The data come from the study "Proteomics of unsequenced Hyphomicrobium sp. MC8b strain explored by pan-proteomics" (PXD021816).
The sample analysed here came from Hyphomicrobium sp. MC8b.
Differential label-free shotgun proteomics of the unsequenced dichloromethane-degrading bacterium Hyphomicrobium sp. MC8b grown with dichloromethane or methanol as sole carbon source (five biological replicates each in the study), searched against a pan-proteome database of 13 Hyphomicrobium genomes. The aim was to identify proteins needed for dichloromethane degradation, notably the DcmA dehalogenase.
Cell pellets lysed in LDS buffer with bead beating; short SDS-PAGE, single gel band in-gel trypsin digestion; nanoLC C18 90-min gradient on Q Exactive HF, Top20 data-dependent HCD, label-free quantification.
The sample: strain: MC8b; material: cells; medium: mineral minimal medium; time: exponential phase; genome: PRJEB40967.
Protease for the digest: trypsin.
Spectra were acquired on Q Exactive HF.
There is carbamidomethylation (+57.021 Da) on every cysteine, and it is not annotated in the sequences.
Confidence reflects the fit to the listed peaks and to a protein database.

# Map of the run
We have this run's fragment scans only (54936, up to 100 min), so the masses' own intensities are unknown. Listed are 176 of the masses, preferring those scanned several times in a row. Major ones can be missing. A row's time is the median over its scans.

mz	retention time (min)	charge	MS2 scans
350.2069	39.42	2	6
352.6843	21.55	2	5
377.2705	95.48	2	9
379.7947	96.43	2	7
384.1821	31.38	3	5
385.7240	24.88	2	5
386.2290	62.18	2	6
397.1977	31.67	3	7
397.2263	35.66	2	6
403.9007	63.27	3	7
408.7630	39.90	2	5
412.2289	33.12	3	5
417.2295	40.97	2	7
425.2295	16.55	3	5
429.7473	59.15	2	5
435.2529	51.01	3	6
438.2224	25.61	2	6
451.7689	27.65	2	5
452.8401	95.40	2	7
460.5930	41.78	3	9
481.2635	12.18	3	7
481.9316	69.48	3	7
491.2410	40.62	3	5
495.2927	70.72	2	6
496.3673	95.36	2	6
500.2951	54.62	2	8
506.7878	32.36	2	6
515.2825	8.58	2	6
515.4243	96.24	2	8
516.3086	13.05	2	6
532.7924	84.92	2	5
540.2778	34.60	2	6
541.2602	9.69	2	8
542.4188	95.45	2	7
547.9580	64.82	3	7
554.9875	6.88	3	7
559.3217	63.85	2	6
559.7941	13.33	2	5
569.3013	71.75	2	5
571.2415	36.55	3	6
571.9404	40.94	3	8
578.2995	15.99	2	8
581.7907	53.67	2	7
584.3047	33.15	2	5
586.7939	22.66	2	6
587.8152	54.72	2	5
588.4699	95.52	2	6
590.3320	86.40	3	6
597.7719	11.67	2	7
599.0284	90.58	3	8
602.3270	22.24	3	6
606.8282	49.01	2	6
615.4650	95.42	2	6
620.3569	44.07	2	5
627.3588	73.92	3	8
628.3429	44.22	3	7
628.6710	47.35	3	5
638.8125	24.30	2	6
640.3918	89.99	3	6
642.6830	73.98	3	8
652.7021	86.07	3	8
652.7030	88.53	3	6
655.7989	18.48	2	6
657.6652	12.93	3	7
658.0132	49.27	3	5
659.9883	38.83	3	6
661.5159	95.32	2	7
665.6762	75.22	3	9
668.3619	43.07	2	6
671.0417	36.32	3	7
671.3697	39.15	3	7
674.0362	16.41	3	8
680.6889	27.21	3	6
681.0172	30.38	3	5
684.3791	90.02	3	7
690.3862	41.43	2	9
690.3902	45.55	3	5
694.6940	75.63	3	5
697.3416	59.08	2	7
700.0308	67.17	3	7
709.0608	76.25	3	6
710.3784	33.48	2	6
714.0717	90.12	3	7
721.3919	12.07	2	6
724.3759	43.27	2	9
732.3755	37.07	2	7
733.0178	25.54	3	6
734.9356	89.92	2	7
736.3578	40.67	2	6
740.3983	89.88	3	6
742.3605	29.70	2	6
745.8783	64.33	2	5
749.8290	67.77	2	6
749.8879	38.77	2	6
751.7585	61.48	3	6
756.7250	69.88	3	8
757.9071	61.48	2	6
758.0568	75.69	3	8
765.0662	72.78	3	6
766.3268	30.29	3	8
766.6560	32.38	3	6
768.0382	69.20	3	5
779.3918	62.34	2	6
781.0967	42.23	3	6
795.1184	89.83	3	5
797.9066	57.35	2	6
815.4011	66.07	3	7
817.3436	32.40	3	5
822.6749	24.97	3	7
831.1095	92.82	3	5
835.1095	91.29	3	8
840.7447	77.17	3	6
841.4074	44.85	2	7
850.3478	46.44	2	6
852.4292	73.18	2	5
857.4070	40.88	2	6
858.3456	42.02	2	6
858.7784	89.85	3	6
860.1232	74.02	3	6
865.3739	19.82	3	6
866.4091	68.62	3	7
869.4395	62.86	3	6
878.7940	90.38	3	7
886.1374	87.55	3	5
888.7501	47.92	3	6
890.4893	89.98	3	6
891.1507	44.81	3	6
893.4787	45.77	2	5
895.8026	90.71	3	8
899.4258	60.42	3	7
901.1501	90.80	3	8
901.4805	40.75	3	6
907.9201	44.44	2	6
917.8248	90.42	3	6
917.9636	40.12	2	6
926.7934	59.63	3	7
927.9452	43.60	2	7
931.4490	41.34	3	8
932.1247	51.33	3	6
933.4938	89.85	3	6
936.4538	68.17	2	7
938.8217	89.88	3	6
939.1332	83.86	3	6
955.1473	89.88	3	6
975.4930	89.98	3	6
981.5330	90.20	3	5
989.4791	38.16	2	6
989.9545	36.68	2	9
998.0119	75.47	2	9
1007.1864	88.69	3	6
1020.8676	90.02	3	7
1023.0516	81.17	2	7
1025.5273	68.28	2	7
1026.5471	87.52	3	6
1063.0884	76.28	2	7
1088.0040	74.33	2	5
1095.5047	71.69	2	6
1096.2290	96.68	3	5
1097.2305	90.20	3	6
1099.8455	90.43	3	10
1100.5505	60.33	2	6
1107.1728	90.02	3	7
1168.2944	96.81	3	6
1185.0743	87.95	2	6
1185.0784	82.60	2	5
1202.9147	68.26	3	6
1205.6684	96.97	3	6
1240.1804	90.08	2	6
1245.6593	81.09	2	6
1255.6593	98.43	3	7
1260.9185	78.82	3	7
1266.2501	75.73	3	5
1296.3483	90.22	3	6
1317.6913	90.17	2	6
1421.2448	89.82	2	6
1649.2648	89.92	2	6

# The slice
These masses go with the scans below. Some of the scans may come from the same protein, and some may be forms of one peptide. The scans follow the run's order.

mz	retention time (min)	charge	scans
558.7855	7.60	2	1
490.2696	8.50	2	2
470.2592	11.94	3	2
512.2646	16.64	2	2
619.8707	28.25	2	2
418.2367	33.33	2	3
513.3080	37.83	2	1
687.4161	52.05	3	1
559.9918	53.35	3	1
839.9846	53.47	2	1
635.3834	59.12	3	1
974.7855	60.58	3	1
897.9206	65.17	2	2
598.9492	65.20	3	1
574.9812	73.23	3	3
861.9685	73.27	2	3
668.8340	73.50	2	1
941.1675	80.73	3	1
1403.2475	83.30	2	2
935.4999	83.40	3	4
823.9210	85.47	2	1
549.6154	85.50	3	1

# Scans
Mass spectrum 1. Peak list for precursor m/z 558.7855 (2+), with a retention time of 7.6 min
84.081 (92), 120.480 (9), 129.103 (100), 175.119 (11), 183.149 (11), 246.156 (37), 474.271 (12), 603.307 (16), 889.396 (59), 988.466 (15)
Top hit: KVGNDEVEAR - secure, 99%
From: Translation initiation factor IF-2 (infB, N0B8Q3, Hyphomicrobium denitrificans)
Ions assigned:
| m/z | ion |
|---|---|
| 84.081 | imm(K-NH3) |
| 889.396 | y8 |
| 246.156 | y2 |
| 603.307 | y5 |
| 988.466 | y9 |
| 474.271 | y4 |
| 175.119 | y1 |

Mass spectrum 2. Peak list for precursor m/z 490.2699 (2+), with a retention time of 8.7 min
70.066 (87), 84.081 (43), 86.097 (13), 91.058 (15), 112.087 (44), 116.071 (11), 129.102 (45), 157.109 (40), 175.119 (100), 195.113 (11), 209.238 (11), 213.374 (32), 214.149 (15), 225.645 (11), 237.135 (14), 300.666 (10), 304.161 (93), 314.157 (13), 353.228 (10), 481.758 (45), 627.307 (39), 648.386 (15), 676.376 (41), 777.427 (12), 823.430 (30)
Top hit: RPVPPEQ[Deamidated]R - secure, 99%
Ions assigned:
| m/z | ion |
|---|---|
| 175.119 | y1 |
| 304.161 | y2 |
| 70.066 | imm(P) |
| 481.758 | p-NH3^2 |
| 112.087 | imm(R-NH3) |
| 676.376 | b6 |
| 157.109 | y1-H2O |
| 627.307 | y5 |
| 823.430 | y7 |
| 648.386 | a6 |
| 237.135 | b2-NH3 |
| 314.157 | y5^2 |
| 225.645 | b4^2 |
| 195.113 | int. PP |
| 353.228 | b3 |

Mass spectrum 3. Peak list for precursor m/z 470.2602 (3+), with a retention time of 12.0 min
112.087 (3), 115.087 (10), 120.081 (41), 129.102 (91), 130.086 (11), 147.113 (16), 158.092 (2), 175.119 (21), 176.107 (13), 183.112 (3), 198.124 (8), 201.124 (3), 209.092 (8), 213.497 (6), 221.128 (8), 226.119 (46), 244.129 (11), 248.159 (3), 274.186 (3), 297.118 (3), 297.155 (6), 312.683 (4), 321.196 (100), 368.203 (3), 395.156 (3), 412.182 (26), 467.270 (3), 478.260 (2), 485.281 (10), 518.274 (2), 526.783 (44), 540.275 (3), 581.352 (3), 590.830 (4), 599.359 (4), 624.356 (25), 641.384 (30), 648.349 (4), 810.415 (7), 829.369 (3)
Top hit: IDKPQADPNRVR - secure, 99%
From: Translation initiation factor IF-2 (infB, N0B8Q3, Hyphomicrobium denitrificans)
Ions assigned:
| m/z | ion |
|---|---|
| 321.196 | y5^2 |
| 226.119 | int. PQ |
| 526.783 | y9^2 |
| 641.384 | y5 |
| 412.182 | int. PQAD |
| 624.356 | y5-NH3 |
| 175.119 | y1 |
| 244.129 | int. DK |
| 198.124 | int. PQ-CO |
| 810.415 | y7-NH3 |
| 297.155 | int. PQA |
| 312.683 | y5-NH3^2 |
| 648.349 | y11^2 |
| 590.830 | y10^2 |
| 368.203 | int. PNR |
| 112.087 | imm(R-NH3) |
| 201.124 | a2 |
| 467.270 | int. PNRV |
| 274.186 | y2 |
| 478.260 | y8^2 |
| 158.092 | y1-NH3 |
| 518.274 | y9-NH3^2 |

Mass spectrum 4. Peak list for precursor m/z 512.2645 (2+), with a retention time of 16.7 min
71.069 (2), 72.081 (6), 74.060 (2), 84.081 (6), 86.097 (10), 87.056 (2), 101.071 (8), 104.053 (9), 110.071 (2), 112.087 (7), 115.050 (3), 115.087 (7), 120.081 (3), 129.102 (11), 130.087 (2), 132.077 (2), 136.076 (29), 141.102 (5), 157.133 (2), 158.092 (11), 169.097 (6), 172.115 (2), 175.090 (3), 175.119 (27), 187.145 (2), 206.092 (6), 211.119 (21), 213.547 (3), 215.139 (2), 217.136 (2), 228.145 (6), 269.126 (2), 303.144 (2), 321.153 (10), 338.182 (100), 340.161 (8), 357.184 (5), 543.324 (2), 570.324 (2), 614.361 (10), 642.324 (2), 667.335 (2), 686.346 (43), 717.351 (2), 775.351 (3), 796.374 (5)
Top hit: ARELTDYR - probable, 95%
From: Translation initiation factor IF-2 (infB, N0B8Q3, Hyphomicrobium denitrificans)
Ions assigned:
| m/z | ion |
|---|---|
| 338.182 | y2 |
| 686.346 | b6 |
| 136.076 | imm(Y) |
| 175.119 | y1 |
| 211.119 | b2-NH3 |
| 158.092 | y1-NH3 |
| 86.097 | imm(L/I) |
| 321.153 | y2-NH3 |
| 340.161 | b3-NH3 |
| 112.087 | imm(R-NH3) |
| 228.145 | b2 |
| 357.184 | b3 |
| 796.374 | y6 |
| 215.139 | int. LT |
| 667.335 | y5 |
| 187.145 | int. LT-CO |
| 74.060 | imm(T) |

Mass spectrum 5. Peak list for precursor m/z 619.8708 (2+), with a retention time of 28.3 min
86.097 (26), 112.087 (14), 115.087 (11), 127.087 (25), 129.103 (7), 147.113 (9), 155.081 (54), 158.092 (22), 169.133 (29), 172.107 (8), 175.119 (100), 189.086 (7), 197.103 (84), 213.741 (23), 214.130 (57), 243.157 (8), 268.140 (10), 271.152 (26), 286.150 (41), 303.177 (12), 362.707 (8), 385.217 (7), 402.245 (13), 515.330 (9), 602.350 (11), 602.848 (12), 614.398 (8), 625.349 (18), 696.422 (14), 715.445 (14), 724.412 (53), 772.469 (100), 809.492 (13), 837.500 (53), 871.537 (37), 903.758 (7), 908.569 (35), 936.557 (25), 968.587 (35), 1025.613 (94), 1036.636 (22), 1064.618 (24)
Top hit: GRGPVGTVLVQR - secure, 99%
From: Translation initiation factor IF-2 (infB, N0B8Q3, Hyphomicrobium denitrificans)
Ions assigned:
| m/z | ion |
|---|---|
| 175.119 | y1 |
| 772.469 | y7 |
| 1025.613 | y10 |
| 197.103 | b2-NH3 |
| 214.130 | b2 |
| 155.081 | int. GP |
| 724.412 | b8 |
| 837.500 | b9 |
| 286.150 | y2-NH3 |
| 871.537 | y8 |
| 908.569 | a10 |
| 968.587 | y9 |
| 86.097 | imm(L/I) |
| 271.152 | b3 |
| 127.087 | int. GP-CO |
| 936.557 | b10 |
| 1064.618 | b11 |
| 158.092 | y1-NH3 |
| 625.349 | b7 |
| 112.087 | imm(R-NH3) |
| 715.445 | y6 |
| 402.245 | y3 |
| 303.177 | y2 |
| 515.330 | y4 |
| 243.157 | a3 |
| 362.707 | b8^2 |
| 614.398 | y5 |
| 385.217 | y3-NH3 |

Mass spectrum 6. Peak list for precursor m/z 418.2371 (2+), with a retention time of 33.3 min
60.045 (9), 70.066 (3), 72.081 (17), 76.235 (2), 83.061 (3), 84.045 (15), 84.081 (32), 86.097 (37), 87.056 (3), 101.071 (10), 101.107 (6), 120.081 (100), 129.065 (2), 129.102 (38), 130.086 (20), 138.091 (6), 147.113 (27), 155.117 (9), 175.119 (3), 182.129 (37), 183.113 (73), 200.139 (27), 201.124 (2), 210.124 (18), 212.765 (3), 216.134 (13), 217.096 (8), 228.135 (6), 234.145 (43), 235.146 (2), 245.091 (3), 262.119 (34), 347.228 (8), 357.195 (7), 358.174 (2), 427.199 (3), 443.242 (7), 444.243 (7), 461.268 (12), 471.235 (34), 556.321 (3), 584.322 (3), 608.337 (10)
Top hit: QVFNISK - secure, 99%
From: Translation initiation factor IF-2 (infB, N0B8Q3, Hyphomicrobium denitrificans)
Ions assigned:
| m/z | ion |
|---|---|
| 120.081 | imm(F) |
| 183.113 | int. IS-H2O |
| 234.145 | y2 |
| 129.102 | y1-H2O |
| 86.097 | imm(L/I) |
| 262.119 | int. FN |
| 471.235 | b4-H2O |
| 84.081 | imm(K-NH3) |
| 147.113 | y1 |
| 200.139 | a2 |
| 130.086 | y1-NH3 |
| 210.124 | b2-H2O |
| 72.081 | imm(V) |
| 84.045 | imm(Q-NH3) |
| 216.134 | y2-H2O |
| 461.268 | y4 |
| 608.337 | y5 |
| 101.071 | a1 |
| 60.045 | imm(S) |
| 347.228 | y3 |
| 444.243 | y4-NH3 |
| 357.195 | b3-H2O |
| 228.135 | b2 |
| 101.107 | imm(K) |
| 584.322 | b5-H2O |
| 87.056 | imm(N) |
| 201.124 | int. IS |
| 358.174 | b3-NH3 |

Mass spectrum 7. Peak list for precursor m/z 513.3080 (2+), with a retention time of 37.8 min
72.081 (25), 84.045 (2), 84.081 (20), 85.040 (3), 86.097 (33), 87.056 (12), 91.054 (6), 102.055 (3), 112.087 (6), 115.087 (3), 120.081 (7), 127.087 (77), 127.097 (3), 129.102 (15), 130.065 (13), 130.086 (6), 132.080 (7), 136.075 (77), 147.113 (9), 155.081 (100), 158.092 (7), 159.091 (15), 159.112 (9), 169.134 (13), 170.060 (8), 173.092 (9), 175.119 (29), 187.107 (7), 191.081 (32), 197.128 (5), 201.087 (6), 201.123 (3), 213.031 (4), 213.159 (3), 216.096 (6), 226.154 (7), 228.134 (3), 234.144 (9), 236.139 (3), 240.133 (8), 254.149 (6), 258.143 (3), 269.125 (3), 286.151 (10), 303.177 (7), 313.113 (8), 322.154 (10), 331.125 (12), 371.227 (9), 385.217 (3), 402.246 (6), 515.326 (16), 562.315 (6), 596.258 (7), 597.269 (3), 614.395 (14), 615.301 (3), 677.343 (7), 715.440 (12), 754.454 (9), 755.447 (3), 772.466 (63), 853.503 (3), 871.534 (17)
Relative to scan 5, the neutral mass is about 213.13 Da lighter. The peaks in common include scan 5's y1, y2, y3, y4, y5, y6, y7 and y8.
Top hit: GPVGTVLVQR - secure, 99%
From: Translation initiation factor IF-2 (infB, N0B8Q3, Hyphomicrobium denitrificans)
Ions assigned:
| m/z | ion |
|---|---|
| 155.081 | b2 |
| 127.087 | a2 |
| 772.466 | y7 |
| 86.097 | imm(L/I) |
| 175.119 | y1 |
| 72.081 | imm(V) |
| 871.534 | y8 |
| 515.326 | y4 |
| 614.395 | y5 |
| 169.134 | int. PV-CO |
| 715.440 | y6 |
| 286.151 | y2-NH3 |
| 754.454 | y7-H2O |
| 371.227 | int. GTVL |
| 240.133 | int. VGT-H2O |
| 226.154 | a3 |
| 158.092 | y1-NH3 |
| 303.177 | y2 |
| 254.149 | b3 |
| 112.087 | imm(R-NH3) |
| 402.246 | y3 |
| 197.128 | int. PV |
| 258.143 | int. VGT |
| 236.139 | b3-H2O |
| 385.217 | y3-NH3 |
| 228.134 | int. VQ |
| 213.159 | int. VL |
| 201.123 | int. TV |
| 84.045 | imm(Q-NH3) |

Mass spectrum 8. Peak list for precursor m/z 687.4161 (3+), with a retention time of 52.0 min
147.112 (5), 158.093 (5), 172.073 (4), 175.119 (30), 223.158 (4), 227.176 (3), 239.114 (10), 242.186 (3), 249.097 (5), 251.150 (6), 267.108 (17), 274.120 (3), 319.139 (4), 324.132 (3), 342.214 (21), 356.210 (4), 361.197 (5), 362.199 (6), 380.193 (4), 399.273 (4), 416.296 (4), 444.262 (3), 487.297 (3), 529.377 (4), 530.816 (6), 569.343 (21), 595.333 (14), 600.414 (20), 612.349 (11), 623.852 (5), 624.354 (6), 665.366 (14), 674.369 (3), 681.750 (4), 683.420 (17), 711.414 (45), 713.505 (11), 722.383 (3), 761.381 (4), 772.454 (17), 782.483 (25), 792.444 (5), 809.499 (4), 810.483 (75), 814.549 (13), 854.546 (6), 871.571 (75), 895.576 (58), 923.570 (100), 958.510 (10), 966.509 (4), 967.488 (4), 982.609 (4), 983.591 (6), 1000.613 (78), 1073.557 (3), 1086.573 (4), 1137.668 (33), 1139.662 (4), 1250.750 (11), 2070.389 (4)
Top hit: LLRDNVVIHEGTLAILKR - secure, 99%
From: Translation initiation factor IF-2 (infB, N0B8Q3, Hyphomicrobium denitrificans)
Ions assigned:
| m/z | ion |
|---|---|
| 923.570 | b8 |
| 1000.613 | y9 |
| 810.483 | b7 |
| 871.571 | y8 |
| 895.576 | a8 |
| 711.414 | b6 |
| 1137.668 | y10 |
| 175.119 | y1 |
| 782.483 | a7 |
| 569.343 | y10^2 |
| 600.414 | y5 |
| 683.420 | a6 |
| 267.108 | int. HE |
| 665.366 | b12-H2O^2 |
| 595.333 | b10^2 |
| 814.549 | y7 |
| 612.349 | b5 |
| 1250.750 | y11 |
| 713.505 | y6 |
| 239.114 | int. HE-CO |
| 251.150 | int. IH |
| 530.816 | b9^2 |
| 983.591 | y9-NH3 |
| 854.546 | y8-NH3 |
| 624.354 | b11^2 M+1 |
| 158.093 | y1-NH3 |
| 249.097 | int. HE-H2O |
| 623.852 | b11^2 |
| 529.377 | y4 |
| 399.273 | y3-NH3 |
| 681.750 | p-NH3^3 |
| 982.609 | y9-H2O |
| 416.296 | y3 |
| 380.193 | int. IHE |
| 356.210 | b6^2 |
| 674.369 | b12^2 |
| 242.186 | int. LK |
| 227.176 | b2 |
| 324.132 | int. HEG |

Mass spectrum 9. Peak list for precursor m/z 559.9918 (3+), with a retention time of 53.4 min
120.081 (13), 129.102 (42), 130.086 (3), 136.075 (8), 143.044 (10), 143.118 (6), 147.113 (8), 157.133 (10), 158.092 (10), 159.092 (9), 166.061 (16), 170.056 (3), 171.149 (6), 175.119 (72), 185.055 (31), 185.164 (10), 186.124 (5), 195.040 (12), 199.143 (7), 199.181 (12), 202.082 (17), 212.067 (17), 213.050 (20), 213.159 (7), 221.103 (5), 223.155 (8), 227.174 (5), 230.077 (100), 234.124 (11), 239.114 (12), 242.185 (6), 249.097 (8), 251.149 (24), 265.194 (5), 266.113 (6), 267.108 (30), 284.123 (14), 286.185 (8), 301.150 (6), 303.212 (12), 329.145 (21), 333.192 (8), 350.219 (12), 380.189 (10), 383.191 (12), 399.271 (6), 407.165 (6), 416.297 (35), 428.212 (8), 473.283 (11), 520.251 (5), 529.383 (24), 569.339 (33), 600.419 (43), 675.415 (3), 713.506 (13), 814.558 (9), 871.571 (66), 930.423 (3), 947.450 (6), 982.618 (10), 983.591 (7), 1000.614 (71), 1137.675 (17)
Compared with scan 8, the neutral mass is about 382.27 Da lighter. Recurring here: that scan's y3, y4, y5, y6, y8, y9, y10 and y10^2. Moved by the same mass: scan 8's b5 to 230.077 (b2 here), b6 to 329.145 (b3 here), b7 to 428.212 (b4 here).
Top hit: DNVVIHEGTLAILKR - secure, 99%
From: Translation initiation factor IF-2 (infB, N0B8Q3, Hyphomicrobium denitrificans)
Ions assigned:
| m/z | ion |
|---|---|
| 230.077 | b2 |
| 175.119 | y1 |
| 1000.614 | y9 |
| 871.571 | y8 |
| 600.419 | y5 |
| 416.297 | y3 |
| 569.339 | y10^2 |
| 267.108 | int. HE |
| 251.149 | int. IH |
| 529.383 | y4 |
| 329.145 | b3 |
| 213.050 | b2-NH3 |
| 212.067 | b2-H2O |
| 1137.675 | y10 |
| 202.082 | a2 |
| 713.506 | y6 |
| 303.212 | y2 |
| 239.114 | int. HE-CO |
| 199.181 | int. IL-CO |
| 350.219 | int. VIH |
| 158.092 | y1-NH3 |
| 185.164 | int. VI-CO |
| 380.189 | int. IHE |
| 286.185 | y2-NH3 |
| 223.155 | int. IH-CO |
| 249.097 | int. HE-H2O |
| 428.212 | b4 |
| 213.159 | int. VI |
| 199.143 | int. VV |
| 983.591 | y9-NH3 |
| 171.149 | int. VV-CO |
| 947.450 | b9-H2O |
| 242.185 | int. LK |
| 399.271 | y3-NH3 |
| 301.150 | a3 |
| 227.174 | int. IL |
| 265.194 | y4^2 |
| 675.415 | y12^2 |

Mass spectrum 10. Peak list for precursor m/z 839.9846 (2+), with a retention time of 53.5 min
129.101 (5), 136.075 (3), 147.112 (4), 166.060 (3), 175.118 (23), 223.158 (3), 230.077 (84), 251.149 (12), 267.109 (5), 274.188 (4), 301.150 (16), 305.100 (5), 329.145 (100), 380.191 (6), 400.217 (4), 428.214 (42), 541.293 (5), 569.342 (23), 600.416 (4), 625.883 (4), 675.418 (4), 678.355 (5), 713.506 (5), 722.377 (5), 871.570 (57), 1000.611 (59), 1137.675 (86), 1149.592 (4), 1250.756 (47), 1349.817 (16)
Top hit: DNVVIHEGTLAILKR selected as M+1 - secure, 99%
From: Translation initiation factor IF-2 (infB, N0B8Q3, Hyphomicrobium denitrificans)
Ions assigned:
| m/z | ion |
|---|---|
| 329.145 | b3 |
| 1137.675 | y10 |
| 230.077 | b2 |
| 1000.611 | y9 |
| 871.570 | y8 |
| 1250.756 | y11 |
| 428.214 | b4 |
| 569.342 | y10^2 |
| 175.118 | y1 |
| 1349.817 | y12 |
| 301.150 | a3 |
| 251.149 | int. IH |
| 380.191 | int. IHE |
| 267.109 | int. HE |
| 541.293 | b5 |
| 678.355 | b6 |
| 713.506 | y6 |
| 400.217 | a4 |
| 675.418 | y12^2 |
| 625.883 | y11^2 |
| 1149.592 | b11 |
| 600.416 | y5 |

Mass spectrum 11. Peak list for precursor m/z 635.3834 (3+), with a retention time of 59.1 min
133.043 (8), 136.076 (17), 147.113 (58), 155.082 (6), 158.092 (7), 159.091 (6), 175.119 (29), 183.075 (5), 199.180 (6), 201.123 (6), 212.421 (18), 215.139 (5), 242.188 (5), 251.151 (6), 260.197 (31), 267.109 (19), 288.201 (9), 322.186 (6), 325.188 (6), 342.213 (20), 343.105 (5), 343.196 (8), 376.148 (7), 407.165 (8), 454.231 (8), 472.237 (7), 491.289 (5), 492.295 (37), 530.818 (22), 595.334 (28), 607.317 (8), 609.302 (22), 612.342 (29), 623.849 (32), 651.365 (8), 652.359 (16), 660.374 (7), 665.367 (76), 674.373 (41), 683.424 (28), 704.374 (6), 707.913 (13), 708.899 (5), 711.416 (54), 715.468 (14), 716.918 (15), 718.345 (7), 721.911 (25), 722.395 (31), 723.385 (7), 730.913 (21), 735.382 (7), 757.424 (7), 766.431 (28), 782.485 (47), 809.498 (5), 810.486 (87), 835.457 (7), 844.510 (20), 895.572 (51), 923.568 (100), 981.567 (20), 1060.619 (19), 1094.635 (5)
Compared with scan 8, this peptide measures about 156.10 Da lighter. Shared peaks include that scan's b5, b6, b7, b8, b9^2, b10^2, b11^2 and b12^2. Moved by the same mass, divided by the ion's charge: scan 8's y3 to 260.197 (y2 here), y8 to 715.468 (y7 here), y9 to 844.510 (y8 here), y10 to 981.567 (y9 here), y10^2 to 491.289 (y9^2 here).
Top hit: LLRDNVVIHEGTLAILK - secure, 99%
From: Translation initiation factor IF-2 (infB, N0B8Q3, Hyphomicrobium denitrificans)
Ions assigned:
| m/z | ion |
|---|---|
| 923.568 | b8 |
| 810.486 | b7 |
| 665.367 | b12-H2O^2 |
| 147.113 | y1 |
| 711.416 | b6 |
| 895.572 | a8 |
| 782.485 | a7 |
| 674.373 | b12^2 |
| 623.849 | b11^2 |
| 260.197 | y2 |
| 722.395 | b13-NH3^2 |
| 612.342 | b5 |
| 766.431 | b14^2 |
| 595.334 | b10^2 |
| 721.911 | b13-H2O^2 |
| 530.818 | b9^2 |
| 730.913 | b13^2 |
| 981.567 | y9 |
| 844.510 | y8 |
| 1060.619 | b9 |
| 267.109 | int. HE |
| 715.468 | y7 |
| 343.196 | int. GTLA |
| 757.424 | b14-H2O^2 |
| 251.151 | int. IH |
| 199.180 | a2 |
| 215.139 | int. TL |
| 491.289 | y9^2 |
| 242.188 | y2-H2O |

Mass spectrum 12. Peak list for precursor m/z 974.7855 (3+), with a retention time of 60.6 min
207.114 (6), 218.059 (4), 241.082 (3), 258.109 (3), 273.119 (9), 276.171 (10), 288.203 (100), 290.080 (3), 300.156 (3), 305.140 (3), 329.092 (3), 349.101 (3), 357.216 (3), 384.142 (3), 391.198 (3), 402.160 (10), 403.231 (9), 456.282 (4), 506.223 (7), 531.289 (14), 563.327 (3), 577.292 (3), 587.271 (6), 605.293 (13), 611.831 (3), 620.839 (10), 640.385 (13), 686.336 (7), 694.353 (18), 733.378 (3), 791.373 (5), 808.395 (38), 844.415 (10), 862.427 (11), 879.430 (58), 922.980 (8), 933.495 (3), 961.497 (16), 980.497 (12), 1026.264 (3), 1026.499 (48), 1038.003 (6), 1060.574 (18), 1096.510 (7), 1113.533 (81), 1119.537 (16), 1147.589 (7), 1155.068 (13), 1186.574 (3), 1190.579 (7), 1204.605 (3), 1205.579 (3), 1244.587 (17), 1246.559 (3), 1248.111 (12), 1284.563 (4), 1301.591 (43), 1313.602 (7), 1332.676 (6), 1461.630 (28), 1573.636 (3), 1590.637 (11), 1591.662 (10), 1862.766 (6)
Top hit: FKDDVKEVVAGQECGM[Oxidation]SFANYQDIR - secure, 99%
From: Translation initiation factor IF-2 (infB, N0B8Q3, Hyphomicrobium denitrificans)
Ions assigned:
| m/z | ion |
|---|---|
| 288.203 | y2 |
| 1113.533 | y9 |
| 879.430 | y7 |
| 1026.499 | y8 |
| 808.395 | y6 |
| 1060.574 | b9 |
| 694.353 | y5 |
| 961.497 | b8 |
| 531.289 | y4 |
| 605.293 | b5 |
| 862.427 | b7 |
| 276.171 | b2 |
| 844.415 | b7-H2O |
| 403.231 | y3 |
| 506.223 | b4 |
| 1096.510 | y9-NH3 |
| 1862.766 | y16 |
| 791.373 | y6-NH3 |
| 218.059 | int. CG |
| 456.282 | int. VKEV |
| 258.109 | int. QE |
| 290.080 | int. EC |
| 357.216 | int. VKE |
| 391.198 | b3 |

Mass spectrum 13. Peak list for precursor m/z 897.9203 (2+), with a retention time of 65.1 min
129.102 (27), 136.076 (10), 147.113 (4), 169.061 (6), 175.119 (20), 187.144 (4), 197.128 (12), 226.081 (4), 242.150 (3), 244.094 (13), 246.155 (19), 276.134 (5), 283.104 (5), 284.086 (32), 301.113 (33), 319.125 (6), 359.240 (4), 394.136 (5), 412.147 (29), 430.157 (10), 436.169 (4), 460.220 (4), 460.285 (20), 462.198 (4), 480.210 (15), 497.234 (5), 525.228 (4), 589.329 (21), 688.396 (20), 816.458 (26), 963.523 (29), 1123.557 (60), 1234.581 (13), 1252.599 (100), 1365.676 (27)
Top hit: EGDQIECFQVETIAR - secure, 99%
From: Translation initiation factor IF-2 (infB, N0B8Q3, Hyphomicrobium denitrificans)
Ions assigned:
| m/z | ion |
|---|---|
| 1252.599 | y10 |
| 1123.557 | y9 |
| 301.113 | int. GDQ |
| 284.086 | b3-H2O |
| 412.147 | b4-H2O |
| 963.523 | y8 |
| 1365.676 | y11 |
| 816.458 | y7 |
| 589.329 | y5 |
| 175.119 | y1 |
| 688.396 | y6 |
| 460.285 | y4 |
| 246.155 | y2 |
| 1234.581 | y10-H2O |
| 244.094 | int. DQ |
| 430.157 | b4 |
| 169.061 | b2-H2O |
| 276.134 | int. FQ |
| 525.228 | b5-H2O |
| 359.240 | y3 |
| 242.150 | int. QI |

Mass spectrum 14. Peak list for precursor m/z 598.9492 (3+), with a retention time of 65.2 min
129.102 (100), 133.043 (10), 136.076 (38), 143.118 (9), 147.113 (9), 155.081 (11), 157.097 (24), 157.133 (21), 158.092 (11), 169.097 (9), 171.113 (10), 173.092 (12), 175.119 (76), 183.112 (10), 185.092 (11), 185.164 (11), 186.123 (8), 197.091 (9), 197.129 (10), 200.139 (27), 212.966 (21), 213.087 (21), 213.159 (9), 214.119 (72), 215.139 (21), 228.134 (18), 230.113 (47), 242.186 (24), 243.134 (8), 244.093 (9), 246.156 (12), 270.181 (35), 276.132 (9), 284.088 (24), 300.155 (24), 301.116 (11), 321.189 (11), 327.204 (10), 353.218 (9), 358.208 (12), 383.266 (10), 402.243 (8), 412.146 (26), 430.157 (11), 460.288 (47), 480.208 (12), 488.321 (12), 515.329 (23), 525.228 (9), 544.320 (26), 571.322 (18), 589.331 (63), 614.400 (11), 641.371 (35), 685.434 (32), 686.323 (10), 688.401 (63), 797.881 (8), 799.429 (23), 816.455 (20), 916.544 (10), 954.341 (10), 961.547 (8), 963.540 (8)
Same neutral mass as scan 13, in a different charge state and at about the same time. Shared peaks include scan 13's b4, y1, y2, y4, y5, y6 and y7.
Top hit: EGDQIECFQVETIAR - secure, 99%
From: Translation initiation factor IF-2 (infB, N0B8Q3, Hyphomicrobium denitrificans)
Ions assigned:
| m/z | ion |
|---|---|
| 175.119 | y1 |
| 688.401 | y6 |
| 589.331 | y5 |
| 460.288 | y4 |
| 412.146 | b4-H2O |
| 284.088 | b3-H2O |
| 799.429 | y7-NH3 |
| 816.455 | y7 |
| 571.322 | y5-H2O |
| 246.156 | y2 |
| 430.157 | b4 |
| 158.092 | y1-NH3 |
| 301.116 | int. GDQ |
| 133.043 | imm(C(cam)) |
| 525.228 | b5-H2O |

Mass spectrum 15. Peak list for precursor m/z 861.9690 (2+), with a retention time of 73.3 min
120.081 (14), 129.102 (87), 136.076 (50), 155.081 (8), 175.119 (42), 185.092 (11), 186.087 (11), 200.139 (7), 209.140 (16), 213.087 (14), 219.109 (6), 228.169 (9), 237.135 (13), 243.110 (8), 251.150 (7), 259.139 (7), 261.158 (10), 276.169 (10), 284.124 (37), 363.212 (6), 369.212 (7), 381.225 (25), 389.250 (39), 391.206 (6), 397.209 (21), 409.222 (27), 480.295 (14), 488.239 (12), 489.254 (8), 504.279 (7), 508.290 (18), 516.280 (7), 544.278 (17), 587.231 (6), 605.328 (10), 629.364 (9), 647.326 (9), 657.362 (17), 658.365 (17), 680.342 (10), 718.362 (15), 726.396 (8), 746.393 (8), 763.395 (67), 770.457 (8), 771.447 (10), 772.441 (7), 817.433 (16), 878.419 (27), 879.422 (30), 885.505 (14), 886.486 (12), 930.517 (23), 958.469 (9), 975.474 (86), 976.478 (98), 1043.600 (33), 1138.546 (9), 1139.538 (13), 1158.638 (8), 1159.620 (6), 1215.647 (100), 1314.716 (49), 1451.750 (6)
Top hit: GTLHVGDIIVAGTAWGR - secure, 99%
From: Translation initiation factor IF-2 (infB, N0B8Q3, Hyphomicrobium denitrificans)
Ions assigned:
| m/z | ion |
|---|---|
| 1215.647 | y12 |
| 1314.716 | y13 |
| 175.119 | y1 |
| 1043.600 | y10 |
| 409.222 | b4 |
| 381.225 | a4 |
| 930.517 | y9 |
| 397.209 | b8^2 |
| 508.290 | b5 |
| 817.433 | y8 |
| 718.362 | y7 |
| 480.295 | a5 |
| 680.342 | b7 |
| 647.326 | y6 |
| 489.254 | y4 |
| 1158.638 | y11 |
| 746.393 | b15^2 |
| 726.396 | y14^2 |
| 391.206 | b4-H2O |
| 1451.750 | y14 |

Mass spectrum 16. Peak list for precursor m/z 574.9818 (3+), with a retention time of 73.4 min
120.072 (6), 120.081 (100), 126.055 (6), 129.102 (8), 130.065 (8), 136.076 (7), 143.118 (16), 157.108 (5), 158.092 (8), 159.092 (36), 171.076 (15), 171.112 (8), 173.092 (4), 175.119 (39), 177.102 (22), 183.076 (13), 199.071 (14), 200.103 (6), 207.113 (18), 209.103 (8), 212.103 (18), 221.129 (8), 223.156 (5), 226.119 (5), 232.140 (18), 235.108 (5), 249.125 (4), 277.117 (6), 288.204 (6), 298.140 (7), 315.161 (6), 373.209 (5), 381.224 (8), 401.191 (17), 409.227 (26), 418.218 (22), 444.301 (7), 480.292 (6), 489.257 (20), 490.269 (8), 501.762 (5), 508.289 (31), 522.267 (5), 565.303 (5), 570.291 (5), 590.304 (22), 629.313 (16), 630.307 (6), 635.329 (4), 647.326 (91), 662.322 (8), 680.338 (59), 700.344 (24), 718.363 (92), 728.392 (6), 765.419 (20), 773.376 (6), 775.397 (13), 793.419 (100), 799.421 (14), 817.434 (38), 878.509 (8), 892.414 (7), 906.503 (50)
Same neutral mass as scan 15, in a different charge state and at about the same time. The peaks in common include that scan's b5, b7, y1, y4, y6, y7 and y8.
Top hit: GTLHVGDIIVAGTAWGR - secure, 99%
From: Translation initiation factor IF-2 (infB, N0B8Q3, Hyphomicrobium denitrificans)
Ions assigned:
| m/z | ion |
|---|---|
| 793.419 | b8 |
| 718.363 | y7 |
| 647.326 | y6 |
| 680.338 | b7 |
| 906.503 | b9 |
| 175.119 | y1 |
| 817.434 | y8 |
| 159.092 | imm(W) |
| 508.289 | b5 |
| 418.218 | y3 |
| 590.304 | y5 |
| 489.257 | y4 |
| 232.140 | y2 |
| 401.191 | y3-NH3 |
| 143.118 | int. VA-CO |
| 629.313 | y6-H2O |
| 799.421 | y8-H2O |
| 662.322 | b7-H2O |
| 158.092 | y1-NH3 |
| 878.509 | a9 |
| 171.112 | int. VA |
| 315.161 | y6-H2O^2 |
| 480.292 | a5 |
| 157.108 | y1-H2O |
| 173.092 | int. TA |

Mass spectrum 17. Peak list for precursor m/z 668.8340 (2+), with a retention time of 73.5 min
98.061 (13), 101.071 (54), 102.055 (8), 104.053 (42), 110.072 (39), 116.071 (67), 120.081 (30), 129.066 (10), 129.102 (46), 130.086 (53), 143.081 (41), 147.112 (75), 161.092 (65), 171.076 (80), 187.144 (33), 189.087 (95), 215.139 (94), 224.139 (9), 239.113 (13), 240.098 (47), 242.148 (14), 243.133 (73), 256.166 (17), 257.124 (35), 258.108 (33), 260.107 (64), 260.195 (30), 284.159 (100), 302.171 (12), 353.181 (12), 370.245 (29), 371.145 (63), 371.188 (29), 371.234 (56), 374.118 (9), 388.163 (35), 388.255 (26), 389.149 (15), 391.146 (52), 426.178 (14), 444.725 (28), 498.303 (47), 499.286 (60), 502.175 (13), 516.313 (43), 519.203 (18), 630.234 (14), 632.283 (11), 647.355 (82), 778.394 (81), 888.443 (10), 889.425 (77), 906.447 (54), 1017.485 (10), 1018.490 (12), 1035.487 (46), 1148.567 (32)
Top hit: STLEQMMQQLK - secure, 99%
From: Translation initiation factor IF-2 (infB, N0B8Q3, Hyphomicrobium denitrificans)
Ions assigned:
| m/z | ion |
|---|---|
| 284.159 | b3-H2O |
| 189.087 | b2 |
| 215.139 | int. TL |
| 647.355 | y5 |
| 778.394 | y6 |
| 171.076 | b2-H2O |
| 889.425 | y7-NH3 |
| 147.112 | y1 |
| 243.133 | int. LE |
| 161.092 | a2 |
| 260.107 | int. QM |
| 499.286 | y4-NH3 |
| 371.234 | y3-NH3 |
| 906.447 | y7 |
| 101.071 | imm(Q) |
| 130.086 | y1-NH3 |
| 391.146 | int. QMM |
| 498.303 | y4-H2O |
| 240.098 | int. EQ-H2O |
| 129.102 | y1-H2O |
| 1035.487 | y8 |
| 516.313 | y4 |
| 104.053 | imm(M) |
| 388.163 | int. MQQ |
| 257.124 | int. QQ |
| 258.108 | int. EQ |
| 187.144 | int. TL-CO |
| 1148.567 | y9 |
| 260.195 | y2 |
| 370.245 | y3-H2O |
| 388.255 | y3 |
| 519.203 | int. QMMQ |
| 389.149 | int. EQM |
| 242.148 | int. QL |
| 302.171 | b3 |
| 1018.490 | y8-H2O M+1 |
| 1017.485 | y8-H2O |
| 102.055 | imm(E) |

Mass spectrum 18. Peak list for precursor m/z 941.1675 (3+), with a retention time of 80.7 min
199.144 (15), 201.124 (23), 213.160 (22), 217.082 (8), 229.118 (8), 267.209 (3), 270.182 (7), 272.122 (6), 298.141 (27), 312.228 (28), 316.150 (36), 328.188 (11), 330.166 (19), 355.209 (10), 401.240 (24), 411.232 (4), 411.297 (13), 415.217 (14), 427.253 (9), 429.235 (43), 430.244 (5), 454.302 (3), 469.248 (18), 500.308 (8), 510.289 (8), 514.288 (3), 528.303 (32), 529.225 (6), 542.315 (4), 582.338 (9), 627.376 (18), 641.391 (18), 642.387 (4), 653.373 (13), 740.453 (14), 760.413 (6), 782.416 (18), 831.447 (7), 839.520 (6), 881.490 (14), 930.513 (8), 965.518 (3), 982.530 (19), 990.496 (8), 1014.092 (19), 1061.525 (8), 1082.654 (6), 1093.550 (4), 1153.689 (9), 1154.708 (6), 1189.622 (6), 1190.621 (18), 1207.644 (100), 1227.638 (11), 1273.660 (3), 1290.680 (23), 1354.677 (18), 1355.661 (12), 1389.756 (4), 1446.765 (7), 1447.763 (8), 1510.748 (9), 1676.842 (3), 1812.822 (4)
Top hit: VTDIVVLVVAADDGVM[Oxidation]PQTVEAINHAK selected as M+1 - secure, 99%
From: Translation initiation factor IF-2 (infB, N0B8Q3, Hyphomicrobium denitrificans)
Ions assigned:
| m/z | ion |
|---|---|
| 1207.644 | y11 |
| 429.235 | b4 |
| 316.150 | b3 |
| 528.303 | b5 |
| 312.228 | int. IVV |
| 298.141 | b3-H2O |
| 401.240 | a4 |
| 1290.680 | y12-CH4SO |
| 201.124 | b2 |
| 213.160 | int. IV |
| 982.530 | y9 |
| 330.166 | int. TDI |
| 782.416 | y7 |
| 1190.621 | y11-NH3 |
| 627.376 | b6 |
| 469.248 | y4 |
| 1354.677 | y12 |
| 199.144 | int. VV |
| 740.453 | b7 |
| 881.490 | y8 |
| 653.373 | y6 |
| 411.297 | int. VVLV |
| 328.188 | int. DIV |
| 355.209 | y3 |
| 582.338 | y5 |
| 427.253 | int. DIVV |
| 217.082 | int. TD |
| 229.118 | int. DI |
| 500.308 | a5 |
| 510.289 | b5-H2O |
| 1447.763 | y14-CH4SO M+1 |
| 270.182 | int. VVA |
| 1446.765 | y14-CH4SO |
| 839.520 | b8 |
| 1189.622 | y11-H2O |
| 272.122 | int. DGV |
| 1389.756 | y13-CH4SO |

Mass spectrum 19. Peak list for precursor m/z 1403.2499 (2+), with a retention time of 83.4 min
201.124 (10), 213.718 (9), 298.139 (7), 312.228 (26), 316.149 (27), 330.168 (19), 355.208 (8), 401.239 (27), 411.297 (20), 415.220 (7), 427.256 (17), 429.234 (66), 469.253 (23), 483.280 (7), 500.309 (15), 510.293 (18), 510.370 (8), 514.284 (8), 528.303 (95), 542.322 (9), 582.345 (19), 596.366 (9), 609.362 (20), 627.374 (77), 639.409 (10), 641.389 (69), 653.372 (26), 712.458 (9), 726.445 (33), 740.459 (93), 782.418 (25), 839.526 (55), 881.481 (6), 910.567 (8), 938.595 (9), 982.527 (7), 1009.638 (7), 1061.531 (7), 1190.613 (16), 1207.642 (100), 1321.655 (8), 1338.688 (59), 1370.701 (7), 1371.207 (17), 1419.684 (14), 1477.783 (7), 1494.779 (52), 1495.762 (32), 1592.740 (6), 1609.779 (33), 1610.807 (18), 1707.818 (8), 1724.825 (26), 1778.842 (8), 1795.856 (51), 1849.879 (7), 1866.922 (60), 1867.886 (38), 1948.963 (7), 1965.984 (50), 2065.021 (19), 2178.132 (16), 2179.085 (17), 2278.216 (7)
Top hit: VTDIVVLVVAADDGVMPQTVEAINHAK selected as M+1 - secure, 99%
From: Translation initiation factor IF-2 (infB, N0B8Q3, Hyphomicrobium denitrificans)
Ions assigned:
| m/z | ion |
|---|---|
| 1207.642 | y11 |
| 528.303 | b5 |
| 740.459 | b7 |
| 627.374 | b6 |
| 429.234 | b4 |
| 1866.922 | y18 |
| 1338.688 | y12 |
| 839.526 | b8 |
| 1494.779 | y14 |
| 1795.856 | y17 |
| 1965.984 | y19 |
| 1609.779 | y15 |
| 316.149 | b3 |
| 401.239 | a4 |
| 653.372 | y6 |
| 1724.825 | y16 |
| 312.228 | int. IVV |
| 782.418 | y7 |
| 469.253 | y4 |
| 609.362 | b6-H2O |
| 411.297 | int. VVLV |
| 330.168 | int. TDI |
| 582.345 | y5 |
| 2065.021 | y20 |
| 510.293 | b5-H2O |
| 427.256 | int. DIVV |
| 2178.132 | y21 |
| 1190.613 | y11-NH3 |
| 500.309 | a5 |
| 201.124 | b2 |
| 938.595 | b9 |
| 712.458 | a7 |
| 1707.818 | y16-NH3 |
| 1778.842 | y17-NH3 |
| 355.208 | y3 |
| 1321.655 | y12-NH3 |
| 1948.963 | y19-NH3 |
| 298.139 | b3-H2O |
| 1009.638 | b10 |
| 1849.879 | y18-NH3 |
| 982.527 | y9 |
| 881.481 | y8 |

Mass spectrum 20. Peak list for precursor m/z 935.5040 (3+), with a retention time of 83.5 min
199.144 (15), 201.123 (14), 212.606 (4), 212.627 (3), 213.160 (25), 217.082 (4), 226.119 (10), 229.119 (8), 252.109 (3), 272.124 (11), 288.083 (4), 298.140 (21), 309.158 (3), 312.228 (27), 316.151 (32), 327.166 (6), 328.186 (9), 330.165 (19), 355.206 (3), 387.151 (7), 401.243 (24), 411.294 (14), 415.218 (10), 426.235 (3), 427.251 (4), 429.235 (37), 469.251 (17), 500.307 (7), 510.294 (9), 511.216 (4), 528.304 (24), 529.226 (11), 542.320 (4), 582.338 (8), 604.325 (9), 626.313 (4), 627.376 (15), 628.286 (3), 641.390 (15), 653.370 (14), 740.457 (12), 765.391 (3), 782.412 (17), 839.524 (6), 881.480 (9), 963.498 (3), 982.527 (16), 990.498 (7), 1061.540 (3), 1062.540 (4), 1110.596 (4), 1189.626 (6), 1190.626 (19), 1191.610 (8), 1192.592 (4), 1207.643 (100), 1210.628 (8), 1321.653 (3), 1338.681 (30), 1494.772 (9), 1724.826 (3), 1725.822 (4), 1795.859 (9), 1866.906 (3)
Top hit: VTDIVVLVVAADDGVMPQTVEAINHAK - secure, 99%
From: Translation initiation factor IF-2 (infB, N0B8Q3, Hyphomicrobium denitrificans)
Ions assigned:
| m/z | ion |
|---|---|
| 1207.643 | y11 |
| 429.235 | b4 |
| 316.151 | b3 |
| 1338.681 | y12 |
| 312.228 | int. IVV |
| 213.160 | int. IV |
| 401.243 | a4 |
| 528.304 | b5 |
| 298.140 | b3-H2O |
| 330.165 | int. TDI |
| 1190.626 | y11-NH3 |
| 469.251 | y4 |
| 782.412 | y7 |
| 982.527 | y9 |
| 627.376 | b6 |
| 199.144 | int. VV |
| 201.123 | b2 |
| 411.294 | int. VVLV |
| 653.370 | y6 |
| 740.457 | b7 |
| 272.124 | int. DGV |
| 226.119 | int. PQ |
| 510.294 | b5-H2O |
| 1494.772 | y14 |
| 604.325 | y11^2 |
| 328.186 | int. DIV |
| 1795.859 | y17 |
| 881.480 | y8 |
| 582.338 | y5 |
| 229.119 | int. DI |
| 500.307 | a5 |
| 387.151 | int. DDGV |
| 839.524 | b8 |
| 1189.626 | y11-H2O |
| 327.166 | int. PQT |
| 217.082 | int. TD |
| 1725.822 | y16 M+1 |
| 626.313 | int. PQTVEA |
| 288.083 | int. DDG |
| 1110.596 | y10 |
| 1321.653 | y12-NH3 |
| 355.206 | y3 |
| 1724.826 | y16 |
| 426.235 | int. PQTV |
| 252.109 | int. NH |
| 765.391 | y7-NH3 |
| 309.158 | int. PQT-H2O |
| 1866.906 | y18 |

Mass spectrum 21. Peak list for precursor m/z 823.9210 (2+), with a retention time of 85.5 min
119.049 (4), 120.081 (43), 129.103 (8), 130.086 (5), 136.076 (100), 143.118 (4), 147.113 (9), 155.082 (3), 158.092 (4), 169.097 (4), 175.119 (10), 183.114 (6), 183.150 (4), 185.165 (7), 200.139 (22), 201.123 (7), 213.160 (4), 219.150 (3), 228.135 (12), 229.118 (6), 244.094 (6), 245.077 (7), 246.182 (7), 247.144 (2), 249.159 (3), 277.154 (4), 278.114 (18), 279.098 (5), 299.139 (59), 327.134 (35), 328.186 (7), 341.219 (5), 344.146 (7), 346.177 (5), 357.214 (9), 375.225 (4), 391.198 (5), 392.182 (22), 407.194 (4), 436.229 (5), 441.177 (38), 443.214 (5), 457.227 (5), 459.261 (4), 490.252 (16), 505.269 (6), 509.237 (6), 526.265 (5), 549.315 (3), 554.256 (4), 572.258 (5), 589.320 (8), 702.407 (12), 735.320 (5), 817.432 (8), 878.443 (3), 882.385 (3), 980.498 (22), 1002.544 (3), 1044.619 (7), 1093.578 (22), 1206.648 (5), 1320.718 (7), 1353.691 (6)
Top hit: YYNIIYDLVDEVK - secure, 99%
From: Translation initiation factor IF-2 (infB, N0B8Q3, Hyphomicrobium denitrificans)
Ions assigned:
| m/z | ion |
|---|---|
| 136.076 | imm(Y) |
| 299.139 | a2 |
| 441.177 | b3 |
| 327.134 | b2 |
| 980.498 | y8 |
| 392.182 | int. IYD |
| 200.139 | int. NI-CO |
| 1093.578 | y9 |
| 278.114 | int. YN |
| 490.252 | y4 |
| 228.135 | int. NI |
| 702.407 | y6 |
| 357.214 | y3-H2O |
| 147.113 | y1 |
| 129.103 | y1-H2O |
| 817.432 | y7 |
| 589.320 | y5 |
| 246.182 | y2 |
| 245.077 | int. DE |
| 344.146 | int. VDE |
| 201.123 | int. DL-CO |
| 1320.718 | y11 |
| 328.186 | int. DLV |
| 185.165 | int. LV-CO |
| 505.269 | int. IIYD |
| 229.118 | int. DL |
| 457.227 | int. LVDE |
| 526.265 | a4 |
| 391.198 | int. YNI |
| 130.086 | y1-NH3 |
| 279.098 | int. YD |
| 341.219 | int. NII |
| 443.214 | int. DLVD |
| 213.160 | int. LV |
| 375.225 | y3 |
| 277.154 | int. IY |
| 554.256 | b4 |
| 249.159 | int. IY-CO |

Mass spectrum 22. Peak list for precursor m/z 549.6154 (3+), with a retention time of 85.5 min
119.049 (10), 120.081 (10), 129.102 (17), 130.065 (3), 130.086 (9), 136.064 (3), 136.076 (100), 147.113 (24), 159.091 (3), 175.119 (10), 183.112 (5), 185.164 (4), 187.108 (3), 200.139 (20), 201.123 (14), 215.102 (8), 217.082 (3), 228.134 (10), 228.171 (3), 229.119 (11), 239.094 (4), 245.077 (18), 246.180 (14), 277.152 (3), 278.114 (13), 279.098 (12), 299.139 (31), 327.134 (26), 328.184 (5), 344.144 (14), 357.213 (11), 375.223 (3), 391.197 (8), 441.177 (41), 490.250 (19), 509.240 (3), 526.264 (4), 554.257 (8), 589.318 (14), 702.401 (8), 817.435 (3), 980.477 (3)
The same neutral mass as scan 21, at another charge and at about the same time. The peaks in common include that scan's b4, y1, y2, y3, y4, y5, y6 and y7.
Top hit: YYNIIYDLVDEVK - secure, 99%
From: Translation initiation factor IF-2 (infB, N0B8Q3, Hyphomicrobium denitrificans)
Ions assigned:
| m/z | ion |
|---|---|
| 136.076 | imm(Y) |
| 441.177 | b3 |
| 299.139 | a2 |
| 327.134 | b2 |
| 147.113 | y1 |
| 200.139 | int. NI-CO |
| 490.250 | y4 |
| 245.077 | int. DE |
| 129.102 | y1-H2O |
| 344.144 | int. VDE |
| 589.318 | y5 |
| 201.123 | int. DL-CO |
| 246.180 | y2 |
| 278.114 | int. YN |
| 279.098 | int. YD |
| 229.119 | int. DL |
| 357.213 | y3-H2O |
| 228.134 | int. NI |
| 130.086 | y1-NH3 |
| 215.102 | int. VD |
| 702.401 | y6 |
| 554.257 | b4 |
| 391.197 | int. YNI |
| 328.184 | int. DLV |
| 526.264 | a4 |
| 217.082 | int. DE-CO |
| 375.223 | y3 |
| 817.435 | y7 |
| 187.108 | int. VD-CO |
| 277.152 | int. IY |
| 228.171 | y2-H2O |

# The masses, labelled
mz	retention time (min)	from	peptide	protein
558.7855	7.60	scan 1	KVGNDEVEAR	infB
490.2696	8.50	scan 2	RPVPPEQ[Deamidated]R	-
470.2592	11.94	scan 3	IDKPQADPNRVR	infB
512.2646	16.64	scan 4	ARELTDYR	infB
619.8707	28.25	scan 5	GRGPVGTVLVQR	infB
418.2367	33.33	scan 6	QVFNISK	infB
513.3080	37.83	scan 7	GPVGTVLVQR	infB
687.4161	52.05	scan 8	LLRDNVVIHEGTLAILKR	infB
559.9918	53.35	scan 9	DNVVIHEGTLAILKR	infB
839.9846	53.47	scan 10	DNVVIHEGTLAILKR selected as M+1	infB
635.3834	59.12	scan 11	LLRDNVVIHEGTLAILK	infB
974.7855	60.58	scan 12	FKDDVKEVVAGQECGM[Oxidation]SFANYQDIR	infB
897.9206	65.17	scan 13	EGDQIECFQVETIAR	infB
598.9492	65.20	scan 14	EGDQIECFQVETIAR	infB
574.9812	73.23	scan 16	GTLHVGDIIVAGTAWGR	infB
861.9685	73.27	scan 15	GTLHVGDIIVAGTAWGR	infB
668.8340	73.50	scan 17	STLEQMMQQLK	infB
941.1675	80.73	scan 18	VTDIVVLVVAADDGVM[Oxidation]PQTVEAINHAK selected as M+1	infB
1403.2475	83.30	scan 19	VTDIVVLVVAADDGVMPQTVEAINHAK selected as M+1	infB
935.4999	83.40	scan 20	VTDIVVLVVAADDGVMPQTVEAINHAK	infB
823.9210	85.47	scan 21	YYNIIYDLVDEVK	infB
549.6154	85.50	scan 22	YYNIIYDLVDEVK	infB

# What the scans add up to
- Scans 1, 3, 4, 5, 6, 7, 8, 9, 10, 11, 12, 13, 14, 15, 16, 17, 18, 19, 20, 21 and 22: 15 peptides of Translation initiation factor IF-2 (infB, N0B8Q3, Hyphomicrobium denitrificans). These scans cover residues 483-509, 522-533, 599-627, 672-679, 694-704, 732-741, 789-801, 824-830 and 852-909 of its 911 residues.